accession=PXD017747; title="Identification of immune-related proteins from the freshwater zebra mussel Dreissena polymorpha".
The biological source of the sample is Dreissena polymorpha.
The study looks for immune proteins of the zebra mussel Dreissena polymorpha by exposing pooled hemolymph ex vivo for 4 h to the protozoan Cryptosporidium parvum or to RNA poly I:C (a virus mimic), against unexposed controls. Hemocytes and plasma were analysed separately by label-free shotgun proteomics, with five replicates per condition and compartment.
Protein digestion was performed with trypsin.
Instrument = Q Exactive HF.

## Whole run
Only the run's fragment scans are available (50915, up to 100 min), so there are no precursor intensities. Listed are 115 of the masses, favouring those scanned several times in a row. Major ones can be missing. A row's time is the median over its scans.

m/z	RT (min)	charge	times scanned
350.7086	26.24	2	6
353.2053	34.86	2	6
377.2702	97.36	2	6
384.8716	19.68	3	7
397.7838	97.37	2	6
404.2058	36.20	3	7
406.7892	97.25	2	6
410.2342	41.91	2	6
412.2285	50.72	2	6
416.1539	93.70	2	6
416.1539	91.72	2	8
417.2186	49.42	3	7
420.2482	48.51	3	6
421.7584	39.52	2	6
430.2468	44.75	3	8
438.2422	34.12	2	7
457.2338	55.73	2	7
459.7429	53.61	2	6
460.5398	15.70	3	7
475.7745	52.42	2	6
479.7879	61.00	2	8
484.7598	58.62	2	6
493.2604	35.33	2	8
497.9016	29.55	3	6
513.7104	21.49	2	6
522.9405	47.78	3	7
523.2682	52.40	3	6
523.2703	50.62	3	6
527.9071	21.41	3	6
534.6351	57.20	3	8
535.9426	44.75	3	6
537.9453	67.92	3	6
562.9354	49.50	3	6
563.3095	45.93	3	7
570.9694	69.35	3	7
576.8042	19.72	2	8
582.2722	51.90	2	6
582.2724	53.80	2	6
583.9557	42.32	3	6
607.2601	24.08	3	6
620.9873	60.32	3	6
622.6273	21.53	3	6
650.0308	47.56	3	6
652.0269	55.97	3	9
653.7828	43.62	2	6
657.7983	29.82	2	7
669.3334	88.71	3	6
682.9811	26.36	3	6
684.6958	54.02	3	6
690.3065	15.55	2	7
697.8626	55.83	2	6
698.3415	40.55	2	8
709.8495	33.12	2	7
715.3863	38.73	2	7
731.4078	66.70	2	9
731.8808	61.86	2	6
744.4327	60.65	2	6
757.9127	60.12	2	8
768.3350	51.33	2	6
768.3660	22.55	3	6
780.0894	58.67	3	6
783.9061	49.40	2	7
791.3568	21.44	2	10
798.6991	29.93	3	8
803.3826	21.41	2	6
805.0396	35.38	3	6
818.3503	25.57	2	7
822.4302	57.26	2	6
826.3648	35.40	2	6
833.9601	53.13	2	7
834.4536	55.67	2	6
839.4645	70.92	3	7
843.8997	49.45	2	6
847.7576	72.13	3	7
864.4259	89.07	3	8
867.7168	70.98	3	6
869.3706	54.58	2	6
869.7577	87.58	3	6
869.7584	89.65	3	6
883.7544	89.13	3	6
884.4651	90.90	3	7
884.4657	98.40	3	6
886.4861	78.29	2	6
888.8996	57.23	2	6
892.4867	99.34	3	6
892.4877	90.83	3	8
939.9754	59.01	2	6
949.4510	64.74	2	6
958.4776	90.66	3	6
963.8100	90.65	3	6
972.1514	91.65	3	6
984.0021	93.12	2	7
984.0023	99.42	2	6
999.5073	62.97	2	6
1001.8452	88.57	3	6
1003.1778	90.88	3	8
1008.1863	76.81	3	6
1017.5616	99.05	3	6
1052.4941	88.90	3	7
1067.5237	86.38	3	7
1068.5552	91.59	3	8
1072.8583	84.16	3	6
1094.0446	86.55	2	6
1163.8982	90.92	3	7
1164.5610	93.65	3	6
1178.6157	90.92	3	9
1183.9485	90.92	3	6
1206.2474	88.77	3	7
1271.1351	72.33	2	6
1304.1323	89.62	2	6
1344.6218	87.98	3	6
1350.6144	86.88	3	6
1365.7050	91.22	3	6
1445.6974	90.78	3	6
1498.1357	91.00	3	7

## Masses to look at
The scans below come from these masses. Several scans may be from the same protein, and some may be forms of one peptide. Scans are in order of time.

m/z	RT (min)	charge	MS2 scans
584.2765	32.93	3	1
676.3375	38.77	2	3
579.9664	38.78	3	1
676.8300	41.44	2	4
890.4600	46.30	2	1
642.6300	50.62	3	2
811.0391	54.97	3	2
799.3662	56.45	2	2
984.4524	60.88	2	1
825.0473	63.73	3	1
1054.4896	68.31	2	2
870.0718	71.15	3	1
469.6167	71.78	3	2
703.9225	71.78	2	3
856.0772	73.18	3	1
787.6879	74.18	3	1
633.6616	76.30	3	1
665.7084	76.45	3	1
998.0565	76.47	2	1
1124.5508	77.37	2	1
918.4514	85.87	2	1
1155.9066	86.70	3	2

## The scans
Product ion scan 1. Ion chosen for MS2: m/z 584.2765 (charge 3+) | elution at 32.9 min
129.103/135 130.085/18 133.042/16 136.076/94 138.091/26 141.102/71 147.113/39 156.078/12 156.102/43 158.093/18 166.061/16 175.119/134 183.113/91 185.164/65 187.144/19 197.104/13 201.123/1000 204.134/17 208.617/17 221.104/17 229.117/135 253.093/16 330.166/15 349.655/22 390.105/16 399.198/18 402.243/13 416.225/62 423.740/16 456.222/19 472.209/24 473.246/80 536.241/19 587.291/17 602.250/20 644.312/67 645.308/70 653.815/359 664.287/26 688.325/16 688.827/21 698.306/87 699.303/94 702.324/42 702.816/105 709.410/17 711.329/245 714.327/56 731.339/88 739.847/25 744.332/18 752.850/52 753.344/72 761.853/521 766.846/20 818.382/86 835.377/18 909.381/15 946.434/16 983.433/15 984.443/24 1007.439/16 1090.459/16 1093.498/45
ID: DLTN[Deamidated]GRFQSSGNGPGSR
Est. probability: 0.90
Protein: Sushi, von Willebrand factor type A, EGF and pentraxin domain-containing protein 1 (DPMN_082738, A0A9D3Y9T2)
Interpreted peaks:
158.093	y1-NH3+
175.119	y1+
201.123	a2+
208.617	y4++
229.117	b2+
330.166	b3+
399.198	y4-NH3+
416.225	y4+
456.222	y5-NH3+
473.246	y5+
587.291	y6+
644.312	y7+
645.308	y13-NH3++
653.815	y13++
702.324	y14-H2O++
702.816	y14-NH3++
711.329	y14++
731.339	y8+
752.850	y15-H2O++
753.344	y15-NH3++
761.853	y15++
818.382	y9+
946.434	y10+
1093.498	y11+

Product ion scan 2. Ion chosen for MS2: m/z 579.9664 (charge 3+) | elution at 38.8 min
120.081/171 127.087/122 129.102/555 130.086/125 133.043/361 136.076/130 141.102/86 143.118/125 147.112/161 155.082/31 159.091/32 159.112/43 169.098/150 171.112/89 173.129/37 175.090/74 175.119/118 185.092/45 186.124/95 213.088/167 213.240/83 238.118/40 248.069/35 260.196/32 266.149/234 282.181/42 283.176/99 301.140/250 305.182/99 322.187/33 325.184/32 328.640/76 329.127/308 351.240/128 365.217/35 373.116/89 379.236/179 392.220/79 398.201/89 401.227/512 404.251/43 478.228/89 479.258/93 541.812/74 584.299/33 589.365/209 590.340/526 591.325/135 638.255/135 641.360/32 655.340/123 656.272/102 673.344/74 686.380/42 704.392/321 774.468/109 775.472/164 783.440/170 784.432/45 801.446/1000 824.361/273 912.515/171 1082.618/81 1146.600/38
ID: VSC[Carbamidomethyl]PDPPAIPN[Deamidated]GKVSAK
Est. probability: 0.99
Protein: Sushi, von Willebrand factor type A, EGF and pentraxin domain-containing protein 1 (DPMN_082738, A0A9D3Y9T2)
Interpreted peaks:
129.102	y1-H2O+
130.086	y1-NH3+
133.043	immonium C(cam)
147.112	y1+
159.112	a2+
169.098	b2-H2O+
185.092	PD-CO internal
186.124	GK internal
213.088	PD internal
248.069	SC[Carbamidomethyl] internal
266.149	PPA internal
282.181	PAI internal
305.182	y3+
329.127	b3-H2O+
373.116	C[Carbamidomethyl]PD internal
379.236	PPAI internal
392.220	y8-H2O++
398.201	PN[Deamidated]GK internal
401.227	y8++
404.251	y4+
478.228	PDPPA internal
541.812	y11++
584.299	PN[Deamidated]GKVS internal
589.365	y6+
590.340	y12++
638.255	b6-H2O+
656.272	b6+
686.380	y7-H2O+
704.392	y7+
783.440	y8-H2O+
801.446	y8+
824.361	b8+
1082.618	y11+

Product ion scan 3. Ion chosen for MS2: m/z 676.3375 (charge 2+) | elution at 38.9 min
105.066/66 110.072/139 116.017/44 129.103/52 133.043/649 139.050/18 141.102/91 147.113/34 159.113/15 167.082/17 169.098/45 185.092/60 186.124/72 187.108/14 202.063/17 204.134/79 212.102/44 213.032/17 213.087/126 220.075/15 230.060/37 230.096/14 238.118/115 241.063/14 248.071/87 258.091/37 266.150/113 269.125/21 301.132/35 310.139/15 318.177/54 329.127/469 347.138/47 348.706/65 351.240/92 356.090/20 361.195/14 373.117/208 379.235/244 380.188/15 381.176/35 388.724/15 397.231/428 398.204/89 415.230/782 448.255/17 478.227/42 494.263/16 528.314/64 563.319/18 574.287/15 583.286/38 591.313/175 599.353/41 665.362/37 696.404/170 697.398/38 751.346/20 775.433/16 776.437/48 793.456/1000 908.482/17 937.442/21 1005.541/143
Against scan 2, the neutral mass is about 386.22 Da lighter. Shared peaks include scan 2's y1+. Moved by the same mass, divided by the ion's charge: scan 2's y7+ to 318.177 (y3+ here), y8+ to 415.230 (y4+ here), y11+ to 696.404 (y7+ here), y11++ to 348.706 (y7++ here), y12++ to 397.231 (y8++ here).
ID: VSC[Carbamidomethyl]PDPPAIPNGK
Est. probability: 0.99
Protein: Sushi, von Willebrand factor type A, EGF and pentraxin domain-containing protein 1 (DPMN_082738, A0A9D3Y9T2)
Interpreted peaks:
129.103	y1-H2O+
133.043	immonium C(cam)
147.113	y1+
159.113	a2+
169.098	b2-H2O+
185.092	PD-CO internal
186.124	y2-H2O+
187.108	b2+
204.134	y2+
212.102	PN internal
213.087	PD internal
220.075	SC[Carbamidomethyl]-CO internal
230.060	SC[Carbamidomethyl]-H2O internal
230.096	C[Carbamidomethyl]P-CO internal
248.071	SC[Carbamidomethyl] internal
258.091	C[Carbamidomethyl]P internal
266.150	PPA internal
269.125	PNG internal
310.139	PDP internal
318.177	y3+
329.127	b3-H2O+
347.138	b3+
348.706	y7++
373.117	C[Carbamidomethyl]PD internal
379.235	PPAI internal
381.176	DPPA internal
397.231	y8++
398.204	y4-NH3+
415.230	y4+
478.227	PDPPA internal
494.263	y10-H2O++
528.314	y5+
574.287	y11-H2O++
583.286	y11++
591.313	PDPPAI internal
599.353	y6+
696.404	y7+
776.437	y8-NH3+
793.456	y8+
908.482	y9+
937.442	b9+
1005.541	y10+

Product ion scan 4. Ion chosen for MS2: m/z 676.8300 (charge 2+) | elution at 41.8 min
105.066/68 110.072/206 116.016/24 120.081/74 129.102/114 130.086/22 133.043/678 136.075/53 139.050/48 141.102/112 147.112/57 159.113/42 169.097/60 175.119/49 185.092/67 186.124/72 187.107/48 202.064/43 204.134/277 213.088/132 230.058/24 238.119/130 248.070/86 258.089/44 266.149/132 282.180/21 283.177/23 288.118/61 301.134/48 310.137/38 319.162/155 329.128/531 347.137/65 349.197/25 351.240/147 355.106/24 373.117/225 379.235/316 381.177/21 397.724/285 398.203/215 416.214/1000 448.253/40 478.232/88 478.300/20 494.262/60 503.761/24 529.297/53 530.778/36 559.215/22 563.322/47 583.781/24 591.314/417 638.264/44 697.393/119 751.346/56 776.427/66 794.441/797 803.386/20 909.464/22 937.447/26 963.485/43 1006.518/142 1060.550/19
Relative to scan 3, the neutral mass is about 0.99 Da heavier. The peaks in common include scan 3's b2+, b3+, b9+, y1+ and y2+. Shifted by that mass, divided by the ion's charge: that scan's y3+ to 319.162, y4+ to 416.214, y5+ to 529.297, y7+ to 697.393, y7++ to 349.197.
ID: VSC[Carbamidomethyl]PDPPAIPN[Deamidated]GK
Est. probability: 0.99
Protein: Sushi, von Willebrand factor type A, EGF and pentraxin domain-containing protein 1 (DPMN_082738, A0A9D3Y9T2)
Interpreted peaks:
129.102	y1-H2O+
130.086	y1-NH3+
133.043	immonium C(cam)
147.112	y1+
159.113	a2+
169.097	b2-H2O+
185.092	PD-CO internal
186.124	y2-H2O+
187.107	b2+
204.134	y2+
213.088	PD internal
230.058	SC[Carbamidomethyl]-H2O internal
248.070	SC[Carbamidomethyl] internal
258.089	C[Carbamidomethyl]P internal
266.149	PPA internal
282.180	PAI internal
310.137	PDP internal
319.162	y3+
329.128	b3-H2O+
347.137	b3+
349.197	y7++
373.117	C[Carbamidomethyl]PD internal
379.235	PPAI internal
381.177	DPPA internal
397.724	y8++
398.203	y4-H2O+
416.214	y4+
478.232	PDPPA internal
494.262	PAIPN[Deamidated] internal
503.761	y10++
529.297	y5+
559.215	b5+
583.781	y11++
591.314	PDPPAI internal
638.264	b6-H2O+
697.393	y7+
794.441	y8+
909.464	y9+
937.447	b9+
1006.518	y10+

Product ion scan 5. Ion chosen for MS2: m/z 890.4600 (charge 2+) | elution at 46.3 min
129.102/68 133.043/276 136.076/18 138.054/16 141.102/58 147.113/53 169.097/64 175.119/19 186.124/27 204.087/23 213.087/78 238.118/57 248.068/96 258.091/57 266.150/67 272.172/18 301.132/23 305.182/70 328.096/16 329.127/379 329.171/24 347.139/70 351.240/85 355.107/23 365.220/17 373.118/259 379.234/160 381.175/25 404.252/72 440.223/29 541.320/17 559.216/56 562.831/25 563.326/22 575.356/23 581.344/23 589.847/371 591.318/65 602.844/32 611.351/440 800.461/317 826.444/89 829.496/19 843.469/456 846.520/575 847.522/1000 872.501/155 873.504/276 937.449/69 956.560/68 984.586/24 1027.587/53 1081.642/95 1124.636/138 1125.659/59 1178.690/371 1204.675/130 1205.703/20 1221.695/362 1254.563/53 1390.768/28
Against scan 2, this peptide measures about 42.03 Da heavier. Shared peaks include scan 2's y1+, y3+ and y4+. Shifted by that mass, divided by the ion's charge: that scan's y8+ to 843.469, y11+ to 1124.636, y11++ to 562.831, y12++ to 611.351.
ID: VSC[Carbamidomethyl]PDPPAIPNGK[Carbamyl]VSAK
Est. probability: 0.90
Protein: Sushi, von Willebrand factor type A, EGF and pentraxin domain-containing protein 1 (DPMN_082738, A0A9D3Y9T2)
Interpreted peaks:
129.102	y1-H2O+
133.043	immonium C(cam)
147.113	y1+
169.097	b2-H2O+
266.150	PPA internal
305.182	y3+
329.127	b3-H2O+
347.139	b3+
373.118	C[Carbamidomethyl]PD internal
379.234	PPAI internal
381.175	DPPA internal
404.252	y4+
440.223	PNGK[Carbamyl] internal
559.216	b5+
562.831	y11++
575.356	y5+
591.318	PDPPAI internal
602.844	y12-NH3++
611.351	y12++
826.444	y8-NH3+
843.469	y8+
937.449	b9+
956.560	y9+
1027.587	y10+
1124.636	y11+
1204.675	y12-NH3+
1221.695	y12+

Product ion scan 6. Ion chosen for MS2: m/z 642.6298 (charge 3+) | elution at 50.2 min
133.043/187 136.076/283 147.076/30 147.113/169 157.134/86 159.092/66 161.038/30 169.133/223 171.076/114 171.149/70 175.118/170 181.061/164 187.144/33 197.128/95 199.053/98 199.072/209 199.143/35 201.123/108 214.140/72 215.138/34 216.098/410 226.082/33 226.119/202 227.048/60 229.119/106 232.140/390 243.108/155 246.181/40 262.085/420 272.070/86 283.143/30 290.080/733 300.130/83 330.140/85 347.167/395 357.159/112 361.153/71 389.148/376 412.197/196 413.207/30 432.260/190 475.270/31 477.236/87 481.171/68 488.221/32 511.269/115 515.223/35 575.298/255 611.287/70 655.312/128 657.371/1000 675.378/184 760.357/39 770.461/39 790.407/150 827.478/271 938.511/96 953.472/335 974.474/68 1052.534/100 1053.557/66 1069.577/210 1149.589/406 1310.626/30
ID: C[Carbamidomethyl]EVVEC[Carbamidomethyl]PVYDSLKN[Deamidated]GR
Est. probability: 0.99
Protein: Sushi, von Willebrand factor type A, EGF and pentraxin domain-containing protein 1 (DPMN_082738, A0A9D3Y9T2)
Interpreted peaks:
133.043	a1+
136.076	immonium Y
169.133	PV-CO internal
171.149	VV-CO internal
175.118	y1+
197.128	PV internal
199.143	VV internal
201.123	SL internal
229.119	EV internal
232.140	y2+
262.085	a2+
272.070	b2-H2O+
290.080	b2+
330.140	y3-NH3+
347.167	y3+
357.159	C[Carbamidomethyl]PV internal
361.153	a3+
389.148	b3+
477.236	y8++
488.221	b4+
575.298	y10++
655.312	y11++
657.371	y6-H2O+
675.378	y6+
760.357	y13-H2O++
790.407	y7+
953.472	y8+
1052.534	y9+
1149.589	y10+

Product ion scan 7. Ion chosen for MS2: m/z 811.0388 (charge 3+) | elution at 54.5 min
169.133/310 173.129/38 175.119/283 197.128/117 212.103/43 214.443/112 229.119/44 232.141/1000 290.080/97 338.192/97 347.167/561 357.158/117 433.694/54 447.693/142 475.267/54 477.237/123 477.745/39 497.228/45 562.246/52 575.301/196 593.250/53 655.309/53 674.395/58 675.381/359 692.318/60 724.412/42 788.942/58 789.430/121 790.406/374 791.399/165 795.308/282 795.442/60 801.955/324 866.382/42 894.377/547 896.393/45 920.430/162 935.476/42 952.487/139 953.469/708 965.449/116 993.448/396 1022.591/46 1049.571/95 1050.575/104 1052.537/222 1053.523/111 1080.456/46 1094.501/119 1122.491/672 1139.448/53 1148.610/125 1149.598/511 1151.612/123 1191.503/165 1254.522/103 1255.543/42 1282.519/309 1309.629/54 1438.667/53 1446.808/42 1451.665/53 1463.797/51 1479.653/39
Relative to scan 6, the neutral mass is about 505.23 Da heavier. Shared peaks include scan 6's y6+, y7+, y8+, y8++, y9+, y10+, y10++ and y11++. Shifted by that mass: that scan's b2+ to 795.308 (b6+ here), b3+ to 894.377 (b7+ here), b4+ to 993.448 (b8+ here).
ID: SDFRC[Carbamidomethyl]EVVEC[Carbamidomethyl]PVYDSLKN[Deamidated]GR
Est. probability: 0.99
Protein: Sushi, von Willebrand factor type A, EGF and pentraxin domain-containing protein 1 (DPMN_082738, A0A9D3Y9T2)
Interpreted peaks:
169.133	PV-CO internal
175.119	y1+
197.128	PV internal
229.119	EV internal
232.141	y2+
290.080	C[Carbamidomethyl]E internal
338.192	y6++
347.167	y3+
357.158	C[Carbamidomethyl]PV internal
447.693	b7++
475.267	y4+
477.237	y8++
497.228	b8++
575.301	y10++
593.250	FRC[Carbamidomethyl]E internal
655.309	y11++
675.381	y6+
790.406	y7+
795.308	b6+
866.382	a7+
894.377	b7+
953.469	y8+
965.449	a8+
993.448	b8+
1052.537	y9+
1094.501	a9+
1122.491	b9+
1149.598	y10+
1254.522	a10+
1282.519	b10+
1309.629	y11+
1438.667	y12+

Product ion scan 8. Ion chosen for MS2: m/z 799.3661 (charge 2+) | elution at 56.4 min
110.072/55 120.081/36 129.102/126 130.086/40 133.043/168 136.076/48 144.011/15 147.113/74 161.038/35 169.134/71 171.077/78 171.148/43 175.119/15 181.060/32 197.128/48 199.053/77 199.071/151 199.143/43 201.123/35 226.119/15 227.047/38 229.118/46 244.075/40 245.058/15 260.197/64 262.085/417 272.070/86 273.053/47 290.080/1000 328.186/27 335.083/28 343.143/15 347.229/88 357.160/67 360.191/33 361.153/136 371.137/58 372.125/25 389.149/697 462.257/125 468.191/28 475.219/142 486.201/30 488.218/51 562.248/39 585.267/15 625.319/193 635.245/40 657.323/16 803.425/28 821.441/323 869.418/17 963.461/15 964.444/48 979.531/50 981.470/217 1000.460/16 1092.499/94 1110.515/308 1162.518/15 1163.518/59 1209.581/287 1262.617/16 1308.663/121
Against scan 6, this peptide measures about 328.15 Da lighter. Shared peaks include scan 6's b2+, b3+ and b4+. Moved by the same mass: scan 6's y6+ to 347.229 (y3+ here), y7+ to 462.257 (y4+ here), y8+ to 625.319 (y5+ here), y10+ to 821.441 (y7+ here).
ID: C[Carbamidomethyl]EVVEC[Carbamidomethyl]PVYDSLK
Est. probability: 0.99
Protein: Sushi, von Willebrand factor type A, EGF and pentraxin domain-containing protein 1 (DPMN_082738, A0A9D3Y9T2)
Interpreted peaks:
129.102	y1-H2O+
130.086	y1-NH3+
133.043	a1+
136.076	immonium Y
147.113	y1+
169.134	PV-CO internal
171.148	VV-CO internal
197.128	PV internal
199.143	VV internal
201.123	SL internal
229.118	EV internal
260.197	y2+
262.085	a2+
272.070	b2-H2O+
290.080	b2+
328.186	EVV internal
347.229	y3+
357.160	C[Carbamidomethyl]PV internal
360.191	PVY internal
361.153	a3+
371.137	b3-H2O+
389.149	b3+
462.257	y4+
475.219	PVYD internal
486.201	VEC[Carbamidomethyl]P internal
488.218	b4+
562.248	PVYDS internal
625.319	y5+
803.425	y7-H2O+
821.441	y7+
963.461	y8-H2O+
964.444	y8-NH3+
981.470	y8+
1092.499	y9-H2O+
1110.515	y9+
1209.581	y10+

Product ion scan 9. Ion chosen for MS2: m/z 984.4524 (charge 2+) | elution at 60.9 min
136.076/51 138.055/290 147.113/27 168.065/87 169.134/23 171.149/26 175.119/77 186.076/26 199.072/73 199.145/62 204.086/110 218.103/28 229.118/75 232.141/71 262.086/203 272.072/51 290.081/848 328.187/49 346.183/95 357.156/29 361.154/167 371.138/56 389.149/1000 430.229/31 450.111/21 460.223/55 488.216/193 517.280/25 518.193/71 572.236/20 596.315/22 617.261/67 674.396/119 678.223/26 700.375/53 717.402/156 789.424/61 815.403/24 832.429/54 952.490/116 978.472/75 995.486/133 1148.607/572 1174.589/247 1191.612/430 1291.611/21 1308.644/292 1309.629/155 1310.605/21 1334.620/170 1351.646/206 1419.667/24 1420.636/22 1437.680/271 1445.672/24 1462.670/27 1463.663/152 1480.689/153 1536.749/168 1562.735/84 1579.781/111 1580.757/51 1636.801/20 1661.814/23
Relative to scan 6, the neutral mass is about 42.02 Da heavier. Recurring here: scan 6's b2+, b3+, b4+, y1+ and y2+. Shifted by that mass, divided by the ion's charge: that scan's y6+ to 717.402, y7+ to 832.429, y8+ to 995.486, y10+ to 1191.612, y10++ to 596.315.
ID: C[Carbamidomethyl]EVVEC[Carbamidomethyl]PVYDSLK[Carbamyl]NGR
Est. probability: 0.90
Protein: Sushi, von Willebrand factor type A, EGF and pentraxin domain-containing protein 1 (DPMN_082738, A0A9D3Y9T2)
Interpreted peaks:
136.076	immonium Y
171.149	VV-CO internal
175.119	y1+
199.145	VV internal
229.118	EV internal
232.141	y2+
262.086	a2+
272.072	b2-H2O+
290.081	b2+
328.187	EVV internal
346.183	y3+
361.154	a3+
371.138	b3-H2O+
389.149	b3+
460.223	a4+
488.216	b4+
517.280	y4+
596.315	y10++
617.261	b5+
700.375	y6-NH3+
717.402	y6+
815.403	y7-NH3+
832.429	y7+
978.472	y8-NH3+
995.486	y8+
1174.589	y10-NH3+
1191.612	y10+
1334.620	y11-NH3+
1351.646	y11+
1462.670	y12-H2O+
1463.663	y12-NH3+
1480.689	y12+
1562.735	y13-NH3+

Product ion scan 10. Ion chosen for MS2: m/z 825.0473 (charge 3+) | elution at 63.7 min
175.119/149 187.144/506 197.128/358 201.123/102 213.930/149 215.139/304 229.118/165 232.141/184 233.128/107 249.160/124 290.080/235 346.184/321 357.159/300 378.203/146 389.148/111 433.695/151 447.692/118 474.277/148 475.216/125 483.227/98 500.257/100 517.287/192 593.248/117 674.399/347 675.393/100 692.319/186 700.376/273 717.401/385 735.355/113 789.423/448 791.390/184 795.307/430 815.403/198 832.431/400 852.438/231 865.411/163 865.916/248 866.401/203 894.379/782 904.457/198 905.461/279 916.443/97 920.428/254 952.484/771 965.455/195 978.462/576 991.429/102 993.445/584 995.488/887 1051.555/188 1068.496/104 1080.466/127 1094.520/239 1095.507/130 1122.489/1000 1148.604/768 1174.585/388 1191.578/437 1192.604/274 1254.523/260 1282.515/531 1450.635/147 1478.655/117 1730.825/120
Relative to scan 9, the neutral mass is about 505.23 Da heavier. Recurring here: scan 9's y1+, y2+, y3+, y4+, y6+, y7+ and y8+. Shifted by that mass: that scan's b2+ to 795.307 (b6+ here), b3+ to 894.379 (b7+ here), b4+ to 993.445 (b8+ here), b5+ to 1122.489 (b9+ here).
ID: SDFRC[Carbamidomethyl]EVVEC[Carbamidomethyl]PVYDSLK[Carbamyl]NGR
Est. probability: 0.90
Protein: Sushi, von Willebrand factor type A, EGF and pentraxin domain-containing protein 1 (DPMN_082738, A0A9D3Y9T2)
Interpreted peaks:
175.119	y1+
197.128	PV internal
201.123	SL internal
229.118	EV internal
232.141	y2+
290.080	C[Carbamidomethyl]E internal
346.184	y3+
357.159	C[Carbamidomethyl]PV internal
389.148	b6-H2O++
447.692	b7++
475.216	PVYD internal
500.257	y4-NH3+
517.287	y4+
593.248	FRC[Carbamidomethyl]E internal
700.376	y6-NH3+
717.401	y6+
795.307	b6+
815.403	y7-NH3+
832.431	y7+
894.379	b7+
965.455	a8+
978.462	y8-NH3+
993.445	b8+
995.488	y8+
1122.489	b9+
1174.585	y10-NH3+
1254.523	a10+
1282.515	b10+
1478.655	b12+

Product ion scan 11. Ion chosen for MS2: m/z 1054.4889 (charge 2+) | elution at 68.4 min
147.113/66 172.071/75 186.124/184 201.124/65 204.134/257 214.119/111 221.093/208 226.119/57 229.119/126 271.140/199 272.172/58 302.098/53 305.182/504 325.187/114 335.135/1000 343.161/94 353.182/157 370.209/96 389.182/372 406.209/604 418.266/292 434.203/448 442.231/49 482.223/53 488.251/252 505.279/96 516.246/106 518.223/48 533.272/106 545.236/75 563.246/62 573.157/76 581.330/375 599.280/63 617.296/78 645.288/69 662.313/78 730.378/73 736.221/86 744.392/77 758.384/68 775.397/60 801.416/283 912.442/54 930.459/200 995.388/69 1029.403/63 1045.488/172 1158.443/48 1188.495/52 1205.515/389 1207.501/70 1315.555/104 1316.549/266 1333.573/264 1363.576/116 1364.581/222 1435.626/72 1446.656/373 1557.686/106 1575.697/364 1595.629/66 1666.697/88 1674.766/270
ID: YGNVVELQC[Carbamidomethyl]DEGYYLTGK
Est. probability: 0.99
Protein: Sushi, von Willebrand factor type A, EGF and pentraxin domain-containing protein 1 (DPMN_082738, A0A9D3Y9T2)
Interpreted peaks:
147.113	y1+
172.071	GN internal
186.124	y2-H2O+
201.124	VE-CO internal
204.134	y2+
214.119	NV internal
221.093	b2+
229.119	VE internal
271.140	GNV internal
302.098	DEG internal
305.182	y3+
335.135	b3+
370.209	GNVV internal
406.209	a4+
418.266	y4+
434.203	b4+
442.231	NVVE internal
505.279	a5+
516.246	b5-NH3+
533.272	b5+
581.330	y5+
645.288	b6-NH3+
662.313	b6+
744.392	y6+
775.397	b7+
801.416	y7+
912.442	y8-H2O+
930.459	y8+
1045.488	y9+
1188.495	y10-NH3+
1205.515	y10+
1315.555	y11-H2O+
1316.549	y11-NH3+
1333.573	y11+
1364.581	b12+
1446.656	y12+
1557.686	y13-H2O+
1575.697	y13+
1674.766	y14+

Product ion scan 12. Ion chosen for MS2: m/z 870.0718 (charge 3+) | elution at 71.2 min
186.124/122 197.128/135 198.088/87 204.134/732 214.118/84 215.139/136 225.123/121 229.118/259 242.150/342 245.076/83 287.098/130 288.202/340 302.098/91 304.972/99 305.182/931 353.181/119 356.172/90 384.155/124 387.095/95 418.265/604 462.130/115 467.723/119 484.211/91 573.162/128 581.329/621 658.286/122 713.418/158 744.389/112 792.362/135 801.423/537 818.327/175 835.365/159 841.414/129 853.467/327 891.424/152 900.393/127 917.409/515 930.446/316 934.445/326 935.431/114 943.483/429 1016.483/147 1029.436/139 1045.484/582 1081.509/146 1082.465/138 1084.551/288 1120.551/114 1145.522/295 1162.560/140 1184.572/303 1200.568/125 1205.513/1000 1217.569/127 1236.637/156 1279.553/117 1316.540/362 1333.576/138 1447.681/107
Relative to scan 11, this peptide measures about 500.23 Da heavier. Recurring here: that scan's y4+, y5+, y6+, y7+, y8+, y9+, y10+ and y11+. Shifted by that mass: that scan's b3+ to 835.365 (b8+ here), b4+ to 934.445 (b9+ here), b6+ to 1162.560 (b11+ here).
ID: ASGNK[Carbamyl]YGNVVELQC[Carbamidomethyl]DEGYYLTGK
Est. probability: 0.90
Protein: Sushi, von Willebrand factor type A, EGF and pentraxin domain-containing protein 1 (DPMN_082738, A0A9D3Y9T2)
Interpreted peaks:
186.124	y2-H2O+
197.128	LT-H2O internal
198.088	b3-H2O+
204.134	y2+
214.118	NV internal
215.139	LT internal
229.118	VE internal
242.150	LQ internal
245.076	DE internal
302.098	DEG internal
305.182	y3+
384.155	GYY internal
418.265	y4+
462.130	C[Carbamidomethyl]DEG internal
467.723	b9++
484.211	b5-NH3+
581.329	y5+
658.286	y11-H2O++
744.389	y6+
801.423	y7+
835.365	b8+
917.409	b9-NH3+
930.446	y8+
934.445	b9+
935.431	y16-H2O++
1016.483	b10-NH3+
1045.484	y9+
1145.522	b11-NH3+
1162.560	b11+
1205.513	y10+
1316.540	y11-NH3+
1333.576	y11+

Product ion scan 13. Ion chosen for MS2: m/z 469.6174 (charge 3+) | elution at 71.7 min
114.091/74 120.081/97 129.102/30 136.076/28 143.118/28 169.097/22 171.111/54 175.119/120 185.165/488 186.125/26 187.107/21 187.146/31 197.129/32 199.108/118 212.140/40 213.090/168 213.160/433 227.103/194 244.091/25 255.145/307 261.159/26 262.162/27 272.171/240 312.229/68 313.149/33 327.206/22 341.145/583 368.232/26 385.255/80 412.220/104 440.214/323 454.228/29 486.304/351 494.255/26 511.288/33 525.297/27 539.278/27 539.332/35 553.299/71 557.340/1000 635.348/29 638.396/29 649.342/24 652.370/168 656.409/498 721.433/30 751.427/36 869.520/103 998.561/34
ID: LVVPENVVATLPR
Est. probability: 0.99
Protein: Sushi, von Willebrand factor type A, EGF and pentraxin domain-containing protein 1 (DPMN_082738, A0A9D3Y9T2)
Interpreted peaks:
143.118	VA-CO internal
171.111	VA internal
175.119	y1+
185.165	a2+
197.129	VP internal
199.108	PE-CO internal
213.160	b2+
227.103	PE internal
244.091	EN internal
255.145	y2-NH3+
272.171	y2+
312.229	b3+
341.145	PEN internal
368.232	y3-NH3+
385.255	y3+
440.214	VPEN internal
486.304	y4+
539.332	y5-H2O+
557.340	y5+
638.396	y6-H2O+
652.370	b6+
656.409	y6+
869.520	y8+
998.561	y9+

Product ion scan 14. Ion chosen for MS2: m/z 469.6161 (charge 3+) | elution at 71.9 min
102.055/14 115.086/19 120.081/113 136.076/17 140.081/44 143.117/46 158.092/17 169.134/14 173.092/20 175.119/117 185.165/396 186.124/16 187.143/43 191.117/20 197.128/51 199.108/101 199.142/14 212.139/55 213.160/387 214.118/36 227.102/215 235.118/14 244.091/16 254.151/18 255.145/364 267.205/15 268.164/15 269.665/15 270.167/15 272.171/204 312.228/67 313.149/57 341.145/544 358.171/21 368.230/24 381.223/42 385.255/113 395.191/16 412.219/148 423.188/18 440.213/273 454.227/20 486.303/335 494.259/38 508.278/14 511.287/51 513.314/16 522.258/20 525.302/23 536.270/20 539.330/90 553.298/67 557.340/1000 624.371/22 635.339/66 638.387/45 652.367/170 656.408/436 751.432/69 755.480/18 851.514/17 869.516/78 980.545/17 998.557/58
The same precursor as scan 13 and at about the same time. Shared peaks include that scan's y1+, y2+, y3+, y4+, y5+, y6+, y8+ and y9+.
ID: LVVPENVVATLPR
Est. probability: 0.99
Protein: Sushi, von Willebrand factor type A, EGF and pentraxin domain-containing protein 1 (DPMN_082738, A0A9D3Y9T2)
Interpreted peaks:
102.055	immonium E
158.092	y1-NH3+
169.134	VP-CO internal
173.092	AT internal
175.119	y1+
185.165	a2+
186.124	NV-CO internal
197.128	VP internal
199.108	PE-CO internal
199.142	VV internal
213.160	b2+
214.118	NV internal
227.102	PE internal
244.091	EN internal
255.145	y2-NH3+
270.167	y5-H2O++
272.171	y2+
312.228	b3+
341.145	PEN internal
368.230	y3-NH3+
385.255	y3+
440.213	VPEN internal
486.303	y4+
539.330	y5-H2O+
557.340	y5+
624.371	a6+
635.339	b6-NH3+
652.367	b6+
656.408	y6+
751.432	b7+
755.480	y7+
851.514	y8-H2O+
869.516	y8+
980.545	y9-H2O+
998.557	y9+

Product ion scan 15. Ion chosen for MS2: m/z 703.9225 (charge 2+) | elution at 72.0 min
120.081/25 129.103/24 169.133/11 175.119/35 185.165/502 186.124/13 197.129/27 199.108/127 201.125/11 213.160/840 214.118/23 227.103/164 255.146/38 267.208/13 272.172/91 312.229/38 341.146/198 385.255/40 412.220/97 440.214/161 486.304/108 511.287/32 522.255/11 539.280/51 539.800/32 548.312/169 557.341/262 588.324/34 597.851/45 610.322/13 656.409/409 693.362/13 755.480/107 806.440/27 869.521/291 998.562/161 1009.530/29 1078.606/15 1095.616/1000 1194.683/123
The same neutral mass as scan 13, in a different charge state and at about the same time. Shared peaks include that scan's y1+, y2+, y3+, y4+, y5+, y6+, y8+ and y9+.
ID: LVVPENVVATLPR
Est. probability: 0.99
Protein: Sushi, von Willebrand factor type A, EGF and pentraxin domain-containing protein 1 (DPMN_082738, A0A9D3Y9T2)
Interpreted peaks:
169.133	VP-CO internal
175.119	y1+
185.165	a2+
186.124	NV-CO internal
197.129	VP internal
199.108	PE-CO internal
213.160	b2+
214.118	NV internal
227.103	PE internal
255.146	y2-NH3+
272.172	y2+
312.229	b3+
341.146	PEN internal
385.255	y3+
440.214	VPEN internal
486.304	y4+
539.280	PENVV internal
539.800	y10-NH3++
548.312	y10++
557.341	y5+
597.851	y11++
610.322	PENVVA internal
656.409	y6+
755.480	y7+
869.521	y8+
998.562	y9+
1095.616	y10+
1194.683	y11+

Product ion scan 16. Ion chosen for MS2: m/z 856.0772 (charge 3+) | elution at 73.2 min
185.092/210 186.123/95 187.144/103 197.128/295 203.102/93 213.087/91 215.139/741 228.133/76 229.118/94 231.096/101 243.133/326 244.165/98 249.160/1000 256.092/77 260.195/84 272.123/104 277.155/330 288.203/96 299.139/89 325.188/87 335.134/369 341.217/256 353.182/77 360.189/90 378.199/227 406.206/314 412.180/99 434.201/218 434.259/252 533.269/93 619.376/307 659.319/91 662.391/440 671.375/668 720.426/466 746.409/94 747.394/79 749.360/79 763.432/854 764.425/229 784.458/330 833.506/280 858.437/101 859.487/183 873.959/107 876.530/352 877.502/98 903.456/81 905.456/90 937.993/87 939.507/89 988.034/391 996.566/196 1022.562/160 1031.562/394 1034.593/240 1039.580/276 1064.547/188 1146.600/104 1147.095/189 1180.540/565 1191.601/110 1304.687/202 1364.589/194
Against scan 11, the neutral mass is about 458.25 Da heavier. Recurring here: scan 11's b3+, b4+, b5+ and b12+. Shifted by that mass: scan 11's y2+ to 662.391 (y6+ here), y3+ to 763.432 (y7+ here), y4+ to 876.530 (y8+ here), y5+ to 1039.580 (y9+ here).
ID: YGNVVELQC[Carbamidomethyl]DEGYYLTGK[Carbamyl]SSLK
Est. probability: 0.60
Runners-up: something unlisted, 0.40
Protein: Sushi, von Willebrand factor type A, EGF and pentraxin domain-containing protein 1 (DPMN_082738, A0A9D3Y9T2), if the peptide is right
Interpreted peaks:
260.195	y2+
335.134	b3+
360.189	YLT-H2O internal
378.199	YLT internal
406.206	a4+
434.201	b4+
434.259	y4+
533.269	b5+
662.391	y6+
746.409	y7-NH3+
763.432	y7+
859.487	y8-NH3+
876.530	y8+
903.456	b8+
1022.562	y9-NH3+
1039.580	y9+
1364.589	b12+

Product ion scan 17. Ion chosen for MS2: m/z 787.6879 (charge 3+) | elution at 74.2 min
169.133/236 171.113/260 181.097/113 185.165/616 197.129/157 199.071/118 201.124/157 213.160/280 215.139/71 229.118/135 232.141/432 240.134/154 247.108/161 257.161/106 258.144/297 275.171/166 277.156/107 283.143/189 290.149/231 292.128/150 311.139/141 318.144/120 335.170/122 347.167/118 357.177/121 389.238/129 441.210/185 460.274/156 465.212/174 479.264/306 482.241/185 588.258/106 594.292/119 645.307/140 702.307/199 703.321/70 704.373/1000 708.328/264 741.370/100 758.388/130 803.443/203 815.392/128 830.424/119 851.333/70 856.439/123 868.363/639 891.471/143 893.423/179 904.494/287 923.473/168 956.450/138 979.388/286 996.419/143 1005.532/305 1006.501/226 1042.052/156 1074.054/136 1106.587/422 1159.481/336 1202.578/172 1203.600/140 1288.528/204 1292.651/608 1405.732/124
ID: K[Carbamyl]YFYLDTVEYQC[Carbamidomethyl]NDGFQK
Est. probability: 0.50
Runners-up: [Carbamyl]-KYFYLDTVEYQC[Carbamidomethyl]NDGFQK, 0.40
Protein: Sushi, von Willebrand factor type A, EGF and pentraxin domain-containing protein 1 (DPMN_082738, A0A9D3Y9T2)
Interpreted peaks for the leading candidate:
240.134	y4++
257.161	y2-H2O+
258.144	y2-NH3+
275.171	y2+
318.144	b2-NH3+
335.170	b2+
465.212	b3-NH3+
479.264	y4+
482.241	b3+
594.292	y5+
645.307	b4+
708.328	y6+
741.370	b5-NH3+
758.388	b5+
851.333	y7-NH3+
868.363	y7+
956.450	b7-H2O+
979.388	y8-NH3+
996.419	y8+
1159.481	y9+
1202.578	b9+
1288.528	y10+

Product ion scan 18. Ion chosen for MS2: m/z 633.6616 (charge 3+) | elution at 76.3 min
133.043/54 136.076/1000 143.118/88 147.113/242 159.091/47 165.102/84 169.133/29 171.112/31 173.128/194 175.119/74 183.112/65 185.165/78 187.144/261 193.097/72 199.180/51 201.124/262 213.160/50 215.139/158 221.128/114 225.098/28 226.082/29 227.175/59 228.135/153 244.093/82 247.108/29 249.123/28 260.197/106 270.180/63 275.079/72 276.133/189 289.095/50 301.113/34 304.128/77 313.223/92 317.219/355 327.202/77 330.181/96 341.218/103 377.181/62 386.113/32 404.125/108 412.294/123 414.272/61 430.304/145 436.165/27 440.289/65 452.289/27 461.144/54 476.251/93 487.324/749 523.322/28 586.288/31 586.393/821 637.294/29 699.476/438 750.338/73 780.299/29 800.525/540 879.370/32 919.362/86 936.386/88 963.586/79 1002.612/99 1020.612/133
ID: VTFQC[Carbamidomethyl]NEGYTLVGLGLK
Est. probability: 0.99
Protein: Sushi, von Willebrand factor type A, EGF and pentraxin domain-containing protein 1 (DPMN_082738, A0A9D3Y9T2)
Interpreted peaks:
133.043	immonium C(cam)
136.076	immonium Y
143.118	GL-CO internal
147.113	y1+
171.112	GL internal
173.128	a2+
183.112	b2-H2O+
185.165	LV-CO internal
187.144	TL-CO internal
201.124	b2+
213.160	LV internal
215.139	TL internal
221.128	TF-CO internal
226.082	NE-H2O internal
228.135	GLG internal
244.093	NE internal
249.123	TF internal
260.197	y2+
270.180	LVG internal
275.079	C[Carbamidomethyl]N internal
276.133	FQ internal
289.095	QC[Carbamidomethyl] internal
301.113	NEG internal
317.219	y3+
327.202	VGLG internal
330.181	b3-H2O+
341.218	GLGL internal
377.181	TFQ internal
386.113	C[Carbamidomethyl]NE-H2O internal
404.125	C[Carbamidomethyl]NE internal
412.294	y4-H2O+
430.304	y4+
436.165	FQC[Carbamidomethyl] internal
461.144	C[Carbamidomethyl]NEG internal
476.251	b4+
487.324	y5+
586.393	y6+
699.476	y7+
800.525	y8+
879.370	b7+
919.362	b8-NH3+
936.386	b8+
963.586	y9+
1020.612	y10+

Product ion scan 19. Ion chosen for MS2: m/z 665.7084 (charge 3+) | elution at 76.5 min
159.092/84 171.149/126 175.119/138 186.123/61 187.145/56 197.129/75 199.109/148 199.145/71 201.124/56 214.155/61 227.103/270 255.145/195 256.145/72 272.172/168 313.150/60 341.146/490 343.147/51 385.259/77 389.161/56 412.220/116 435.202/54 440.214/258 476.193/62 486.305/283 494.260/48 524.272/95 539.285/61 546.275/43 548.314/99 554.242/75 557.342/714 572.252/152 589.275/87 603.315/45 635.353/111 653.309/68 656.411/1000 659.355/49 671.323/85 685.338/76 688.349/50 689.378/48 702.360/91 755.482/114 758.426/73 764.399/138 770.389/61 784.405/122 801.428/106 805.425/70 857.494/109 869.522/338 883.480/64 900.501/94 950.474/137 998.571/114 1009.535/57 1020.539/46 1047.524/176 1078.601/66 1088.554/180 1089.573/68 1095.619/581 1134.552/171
Relative to scan 15, this peptide measures about 588.27 Da heavier. Shared peaks include that scan's y4+, y5+, y6+, y7+, y8+, y9+, y10+ and y10++. Moved by the same mass: that scan's b2+ to 801.428 (b7+ here), b3+ to 900.501 (b8+ here).
ID: ISC[Carbamidomethyl]GK[Carbamyl]LVVPENVVATLPR
Est. probability: 0.90
Protein: Sushi, von Willebrand factor type A, EGF and pentraxin domain-containing protein 1 (DPMN_082738, A0A9D3Y9T2)
Interpreted peaks:
171.149	VV-CO internal
175.119	y1+
197.129	VP internal
199.109	PE-CO internal
199.145	VV internal
201.124	b2+
227.103	PE internal
255.145	y2-NH3+
272.172	y2+
341.146	PEN internal
343.147	b3-H2O+
385.259	y3+
389.161	C[Carbamidomethyl]GK[Carbamyl] internal
440.214	VPEN internal
476.193	SC[Carbamidomethyl]GK[Carbamyl] internal
486.305	y4+
539.285	PENVV internal
548.314	y10++
557.342	y5+
572.252	b5-NH3+
589.275	b5+
656.411	y6+
685.338	b6-NH3+
702.360	b6+
755.482	y7+
784.405	b7-NH3+
801.428	b7+
869.522	y8+
883.480	b8-NH3+
900.501	b8+
998.571	y9+
1078.601	y10-NH3+
1095.619	y10+

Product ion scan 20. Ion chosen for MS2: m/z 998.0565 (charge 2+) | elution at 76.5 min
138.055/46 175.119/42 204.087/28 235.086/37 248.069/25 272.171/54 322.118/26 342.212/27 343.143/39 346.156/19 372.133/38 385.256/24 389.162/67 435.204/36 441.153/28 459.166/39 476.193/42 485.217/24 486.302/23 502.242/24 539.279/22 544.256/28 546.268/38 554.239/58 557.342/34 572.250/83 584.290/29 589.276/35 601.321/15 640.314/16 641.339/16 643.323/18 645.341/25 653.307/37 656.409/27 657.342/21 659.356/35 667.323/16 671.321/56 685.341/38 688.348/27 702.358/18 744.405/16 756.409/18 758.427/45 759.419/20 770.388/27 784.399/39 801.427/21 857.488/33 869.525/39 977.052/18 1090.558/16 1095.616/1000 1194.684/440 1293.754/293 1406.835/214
Same neutral mass as scan 19, at another charge and at about the same time. Shared peaks include scan 19's y1+, y2+, y3+, y4+, y5+, y6+, y8+ and y10+.
ID: ISC[Carbamidomethyl]GK[Carbamyl]LVVPENVVATLPR
Est. probability: 0.90
Protein: Sushi, von Willebrand factor type A, EGF and pentraxin domain-containing protein 1 (DPMN_082738, A0A9D3Y9T2)
Interpreted peaks:
175.119	y1+
248.069	SC[Carbamidomethyl] internal
272.171	y2+
342.212	GK[Carbamyl]L internal
343.143	b3-H2O+
385.256	y3+
389.162	C[Carbamidomethyl]GK[Carbamyl] internal
476.193	SC[Carbamidomethyl]GK[Carbamyl] internal
486.302	y4+
502.242	C[Carbamidomethyl]GK[Carbamyl]L internal
539.279	PENVV internal
557.342	y5+
572.250	b5-NH3+
589.276	b5+
656.409	y6+
702.358	b6+
784.399	b7-NH3+
801.427	b7+
869.525	y8+
1095.616	y10+
1194.684	y11+
1293.754	y12+
1406.835	y13+

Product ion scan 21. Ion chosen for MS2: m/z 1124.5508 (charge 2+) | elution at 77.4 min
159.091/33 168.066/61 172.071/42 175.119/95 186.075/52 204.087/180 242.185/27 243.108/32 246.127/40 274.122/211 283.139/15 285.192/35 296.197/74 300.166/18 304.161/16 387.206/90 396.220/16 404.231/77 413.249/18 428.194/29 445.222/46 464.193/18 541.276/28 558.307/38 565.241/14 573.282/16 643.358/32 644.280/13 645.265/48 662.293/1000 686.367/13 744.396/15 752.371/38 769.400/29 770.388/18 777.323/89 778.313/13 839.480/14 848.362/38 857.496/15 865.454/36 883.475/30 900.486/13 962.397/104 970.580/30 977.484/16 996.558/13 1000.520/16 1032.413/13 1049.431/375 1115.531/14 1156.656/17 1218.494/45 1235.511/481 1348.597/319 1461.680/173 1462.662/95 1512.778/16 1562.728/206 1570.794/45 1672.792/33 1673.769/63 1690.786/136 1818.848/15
ID: LC[Carbamidomethyl]LK[Carbamyl]QTLLWSNADPTC[Carbamidomethyl]ER
Est. probability: 0.90
Protein: Sushi, von Willebrand factor type A, EGF and pentraxin domain-containing protein 1 (DPMN_082738, A0A9D3Y9T2)
Interpreted peaks:
159.091	immonium W
175.119	y1+
246.127	a2+
274.122	b2+
285.192	LK[Carbamyl] internal
300.166	K[Carbamyl]Q internal
304.161	y2+
387.206	b3+
413.249	LK[Carbamyl]Q internal
445.222	C[Carbamidomethyl]LK[Carbamyl] internal
464.193	y3+
541.276	b4-NH3+
558.307	b4+
565.241	y4+
573.282	C[Carbamidomethyl]LK[Carbamyl]Q internal
644.280	y5-H2O+
645.265	y5-NH3+
662.293	y5+
686.367	b5+
769.400	b6-H2O+
770.388	b6-NH3+
777.323	y6+
848.362	y7+
883.475	b7-NH3+
962.397	y8+
996.558	b8-NH3+
1032.413	y9-NH3+
1049.431	y9+
1115.531	prec-H2O++
1218.494	y10-NH3+
1235.511	y10+
1348.597	y11+
1461.680	y12+
1562.728	y13+
1673.769	y14-NH3+
1690.786	y14+

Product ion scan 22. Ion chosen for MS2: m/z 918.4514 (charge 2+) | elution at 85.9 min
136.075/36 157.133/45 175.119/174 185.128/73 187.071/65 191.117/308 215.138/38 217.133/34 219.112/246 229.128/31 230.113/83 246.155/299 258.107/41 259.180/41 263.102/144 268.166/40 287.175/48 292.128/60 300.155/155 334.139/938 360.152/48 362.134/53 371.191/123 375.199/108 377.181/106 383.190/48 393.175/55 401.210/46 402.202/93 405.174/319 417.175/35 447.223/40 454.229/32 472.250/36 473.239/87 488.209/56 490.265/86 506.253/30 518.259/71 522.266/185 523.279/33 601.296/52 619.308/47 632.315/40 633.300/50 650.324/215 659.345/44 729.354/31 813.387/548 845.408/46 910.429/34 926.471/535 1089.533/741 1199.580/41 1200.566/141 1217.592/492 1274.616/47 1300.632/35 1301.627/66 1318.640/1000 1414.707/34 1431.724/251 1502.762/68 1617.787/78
ID: AFDALTQYLYQFEAR
Est. probability: 0.99
Protein: Sushi, von Willebrand factor type A, EGF and pentraxin domain-containing protein 1 (DPMN_082738, A0A9D3Y9T2)
Interpreted peaks:
136.075	immonium Y
157.133	AL-CO internal
175.119	y1+
185.128	AL internal
187.071	DA internal
191.117	a2+
215.138	LT internal
219.112	b2+
229.128	y2-NH3+
230.113	TQ internal
246.155	y2+
263.102	FD internal
292.128	QY internal
300.155	DAL internal
334.139	b3+
375.199	y3+
377.181	a4+
393.175	TQY internal
405.174	b4+
447.223	FDAL internal
490.265	a5+
518.259	b5+
522.266	y4+
601.296	b6-H2O+
619.308	b6+
632.315	y5-H2O+
633.300	y5-NH3+
650.324	y5+
729.354	b7-H2O+
813.387	y6+
910.429	b8+
926.471	y7+
1089.533	y8+
1199.580	y9-H2O+
1200.566	y9-NH3+
1217.592	y9+
1300.632	y10-H2O+
1318.640	y10+
1414.707	y11-NH3+
1431.724	y11+
1502.762	y12+
1617.787	y13+

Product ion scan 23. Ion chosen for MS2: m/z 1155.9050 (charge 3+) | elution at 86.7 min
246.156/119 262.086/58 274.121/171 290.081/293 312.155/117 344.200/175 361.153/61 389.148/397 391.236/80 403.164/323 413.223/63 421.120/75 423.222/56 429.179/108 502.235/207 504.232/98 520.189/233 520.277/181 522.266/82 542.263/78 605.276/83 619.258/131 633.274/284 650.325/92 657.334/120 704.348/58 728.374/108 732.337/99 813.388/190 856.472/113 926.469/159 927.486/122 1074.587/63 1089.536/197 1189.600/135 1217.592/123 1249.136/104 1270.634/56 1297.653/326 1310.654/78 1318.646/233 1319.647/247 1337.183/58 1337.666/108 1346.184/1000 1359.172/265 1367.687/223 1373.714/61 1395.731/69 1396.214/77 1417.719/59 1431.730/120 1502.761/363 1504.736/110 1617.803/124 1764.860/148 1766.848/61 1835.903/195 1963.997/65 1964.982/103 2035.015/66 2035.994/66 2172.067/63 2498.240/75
ID: no confident match

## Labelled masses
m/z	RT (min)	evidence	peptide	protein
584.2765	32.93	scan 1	DLTN[Deamidated]GRFQSSGNGPGSR	Sushi, von Willebrand factor type A, EGF and pentraxin domain-containing protein 1 (A0A9D3Y9T2)
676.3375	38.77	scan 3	VSC[Carbamidomethyl]PDPPAIPNGK	Sushi, von Willebrand factor type A, EGF and pentraxin domain-containing protein 1 (A0A9D3Y9T2)
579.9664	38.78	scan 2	VSC[Carbamidomethyl]PDPPAIPN[Deamidated]GKVSAK	Sushi, von Willebrand factor type A, EGF and pentraxin domain-containing protein 1 (A0A9D3Y9T2)
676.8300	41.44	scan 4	VSC[Carbamidomethyl]PDPPAIPN[Deamidated]GK	Sushi, von Willebrand factor type A, EGF and pentraxin domain-containing protein 1 (A0A9D3Y9T2)
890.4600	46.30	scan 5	VSC[Carbamidomethyl]PDPPAIPNGK[Carbamyl]VSAK	Sushi, von Willebrand factor type A, EGF and pentraxin domain-containing protein 1 (A0A9D3Y9T2)
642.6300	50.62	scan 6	C[Carbamidomethyl]EVVEC[Carbamidomethyl]PVYDSLKN[Deamidated]GR	Sushi, von Willebrand factor type A, EGF and pentraxin domain-containing protein 1 (A0A9D3Y9T2)
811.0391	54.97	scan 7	SDFRC[Carbamidomethyl]EVVEC[Carbamidomethyl]PVYDSLKN[Deamidated]GR	Sushi, von Willebrand factor type A, EGF and pentraxin domain-containing protein 1 (A0A9D3Y9T2)
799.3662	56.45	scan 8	C[Carbamidomethyl]EVVEC[Carbamidomethyl]PVYDSLK	Sushi, von Willebrand factor type A, EGF and pentraxin domain-containing protein 1 (A0A9D3Y9T2)
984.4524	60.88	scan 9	C[Carbamidomethyl]EVVEC[Carbamidomethyl]PVYDSLK[Carbamyl]NGR	Sushi, von Willebrand factor type A, EGF and pentraxin domain-containing protein 1 (A0A9D3Y9T2)
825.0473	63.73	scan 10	SDFRC[Carbamidomethyl]EVVEC[Carbamidomethyl]PVYDSLK[Carbamyl]NGR	Sushi, von Willebrand factor type A, EGF and pentraxin domain-containing protein 1 (A0A9D3Y9T2)
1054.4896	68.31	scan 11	YGNVVELQC[Carbamidomethyl]DEGYYLTGK	Sushi, von Willebrand factor type A, EGF and pentraxin domain-containing protein 1 (A0A9D3Y9T2)
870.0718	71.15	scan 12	ASGNK[Carbamyl]YGNVVELQC[Carbamidomethyl]DEGYYLTGK	Sushi, von Willebrand factor type A, EGF and pentraxin domain-containing protein 1 (A0A9D3Y9T2)
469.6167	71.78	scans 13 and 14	LVVPENVVATLPR	Sushi, von Willebrand factor type A, EGF and pentraxin domain-containing protein 1 (A0A9D3Y9T2)
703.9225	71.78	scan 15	LVVPENVVATLPR	Sushi, von Willebrand factor type A, EGF and pentraxin domain-containing protein 1 (A0A9D3Y9T2)
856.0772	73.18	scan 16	YGNVVELQC[Carbamidomethyl]DEGYYLTGK[Carbamyl]SSLK (uncertain)	Sushi, von Willebrand factor type A, EGF and pentraxin domain-containing protein 1 (A0A9D3Y9T2), if the peptide is right
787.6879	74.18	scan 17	K[Carbamyl]YFYLDTVEYQC[Carbamidomethyl]NDGFQK (site uncertain)	Sushi, von Willebrand factor type A, EGF and pentraxin domain-containing protein 1 (A0A9D3Y9T2)
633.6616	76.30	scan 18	VTFQC[Carbamidomethyl]NEGYTLVGLGLK	Sushi, von Willebrand factor type A, EGF and pentraxin domain-containing protein 1 (A0A9D3Y9T2)
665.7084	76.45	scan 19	ISC[Carbamidomethyl]GK[Carbamyl]LVVPENVVATLPR	Sushi, von Willebrand factor type A, EGF and pentraxin domain-containing protein 1 (A0A9D3Y9T2)
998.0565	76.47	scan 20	ISC[Carbamidomethyl]GK[Carbamyl]LVVPENVVATLPR	Sushi, von Willebrand factor type A, EGF and pentraxin domain-containing protein 1 (A0A9D3Y9T2)
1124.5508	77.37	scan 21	LC[Carbamidomethyl]LK[Carbamyl]QTLLWSNADPTC[Carbamidomethyl]ER	Sushi, von Willebrand factor type A, EGF and pentraxin domain-containing protein 1 (A0A9D3Y9T2)
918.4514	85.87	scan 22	AFDALTQYLYQFEAR	Sushi, von Willebrand factor type A, EGF and pentraxin domain-containing protein 1 (A0A9D3Y9T2)
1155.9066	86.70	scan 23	unassigned	-

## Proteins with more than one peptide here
- Scans 1, 2, 3, 4, 5, 6, 7, 8, 9, 10, 11, 12, 13, 14, 15, 17, 18, 19, 20, 21 and 22: 14 peptides of Sushi, von Willebrand factor type A, EGF and pentraxin domain-containing protein 1 (DPMN_082738, A0A9D3Y9T2). These scans cover residues 2674-2760, 2784-2801, 2839-2858, 2861-2883 and 2976-2990 of its 3661 residues. Scan 16 may belong here too.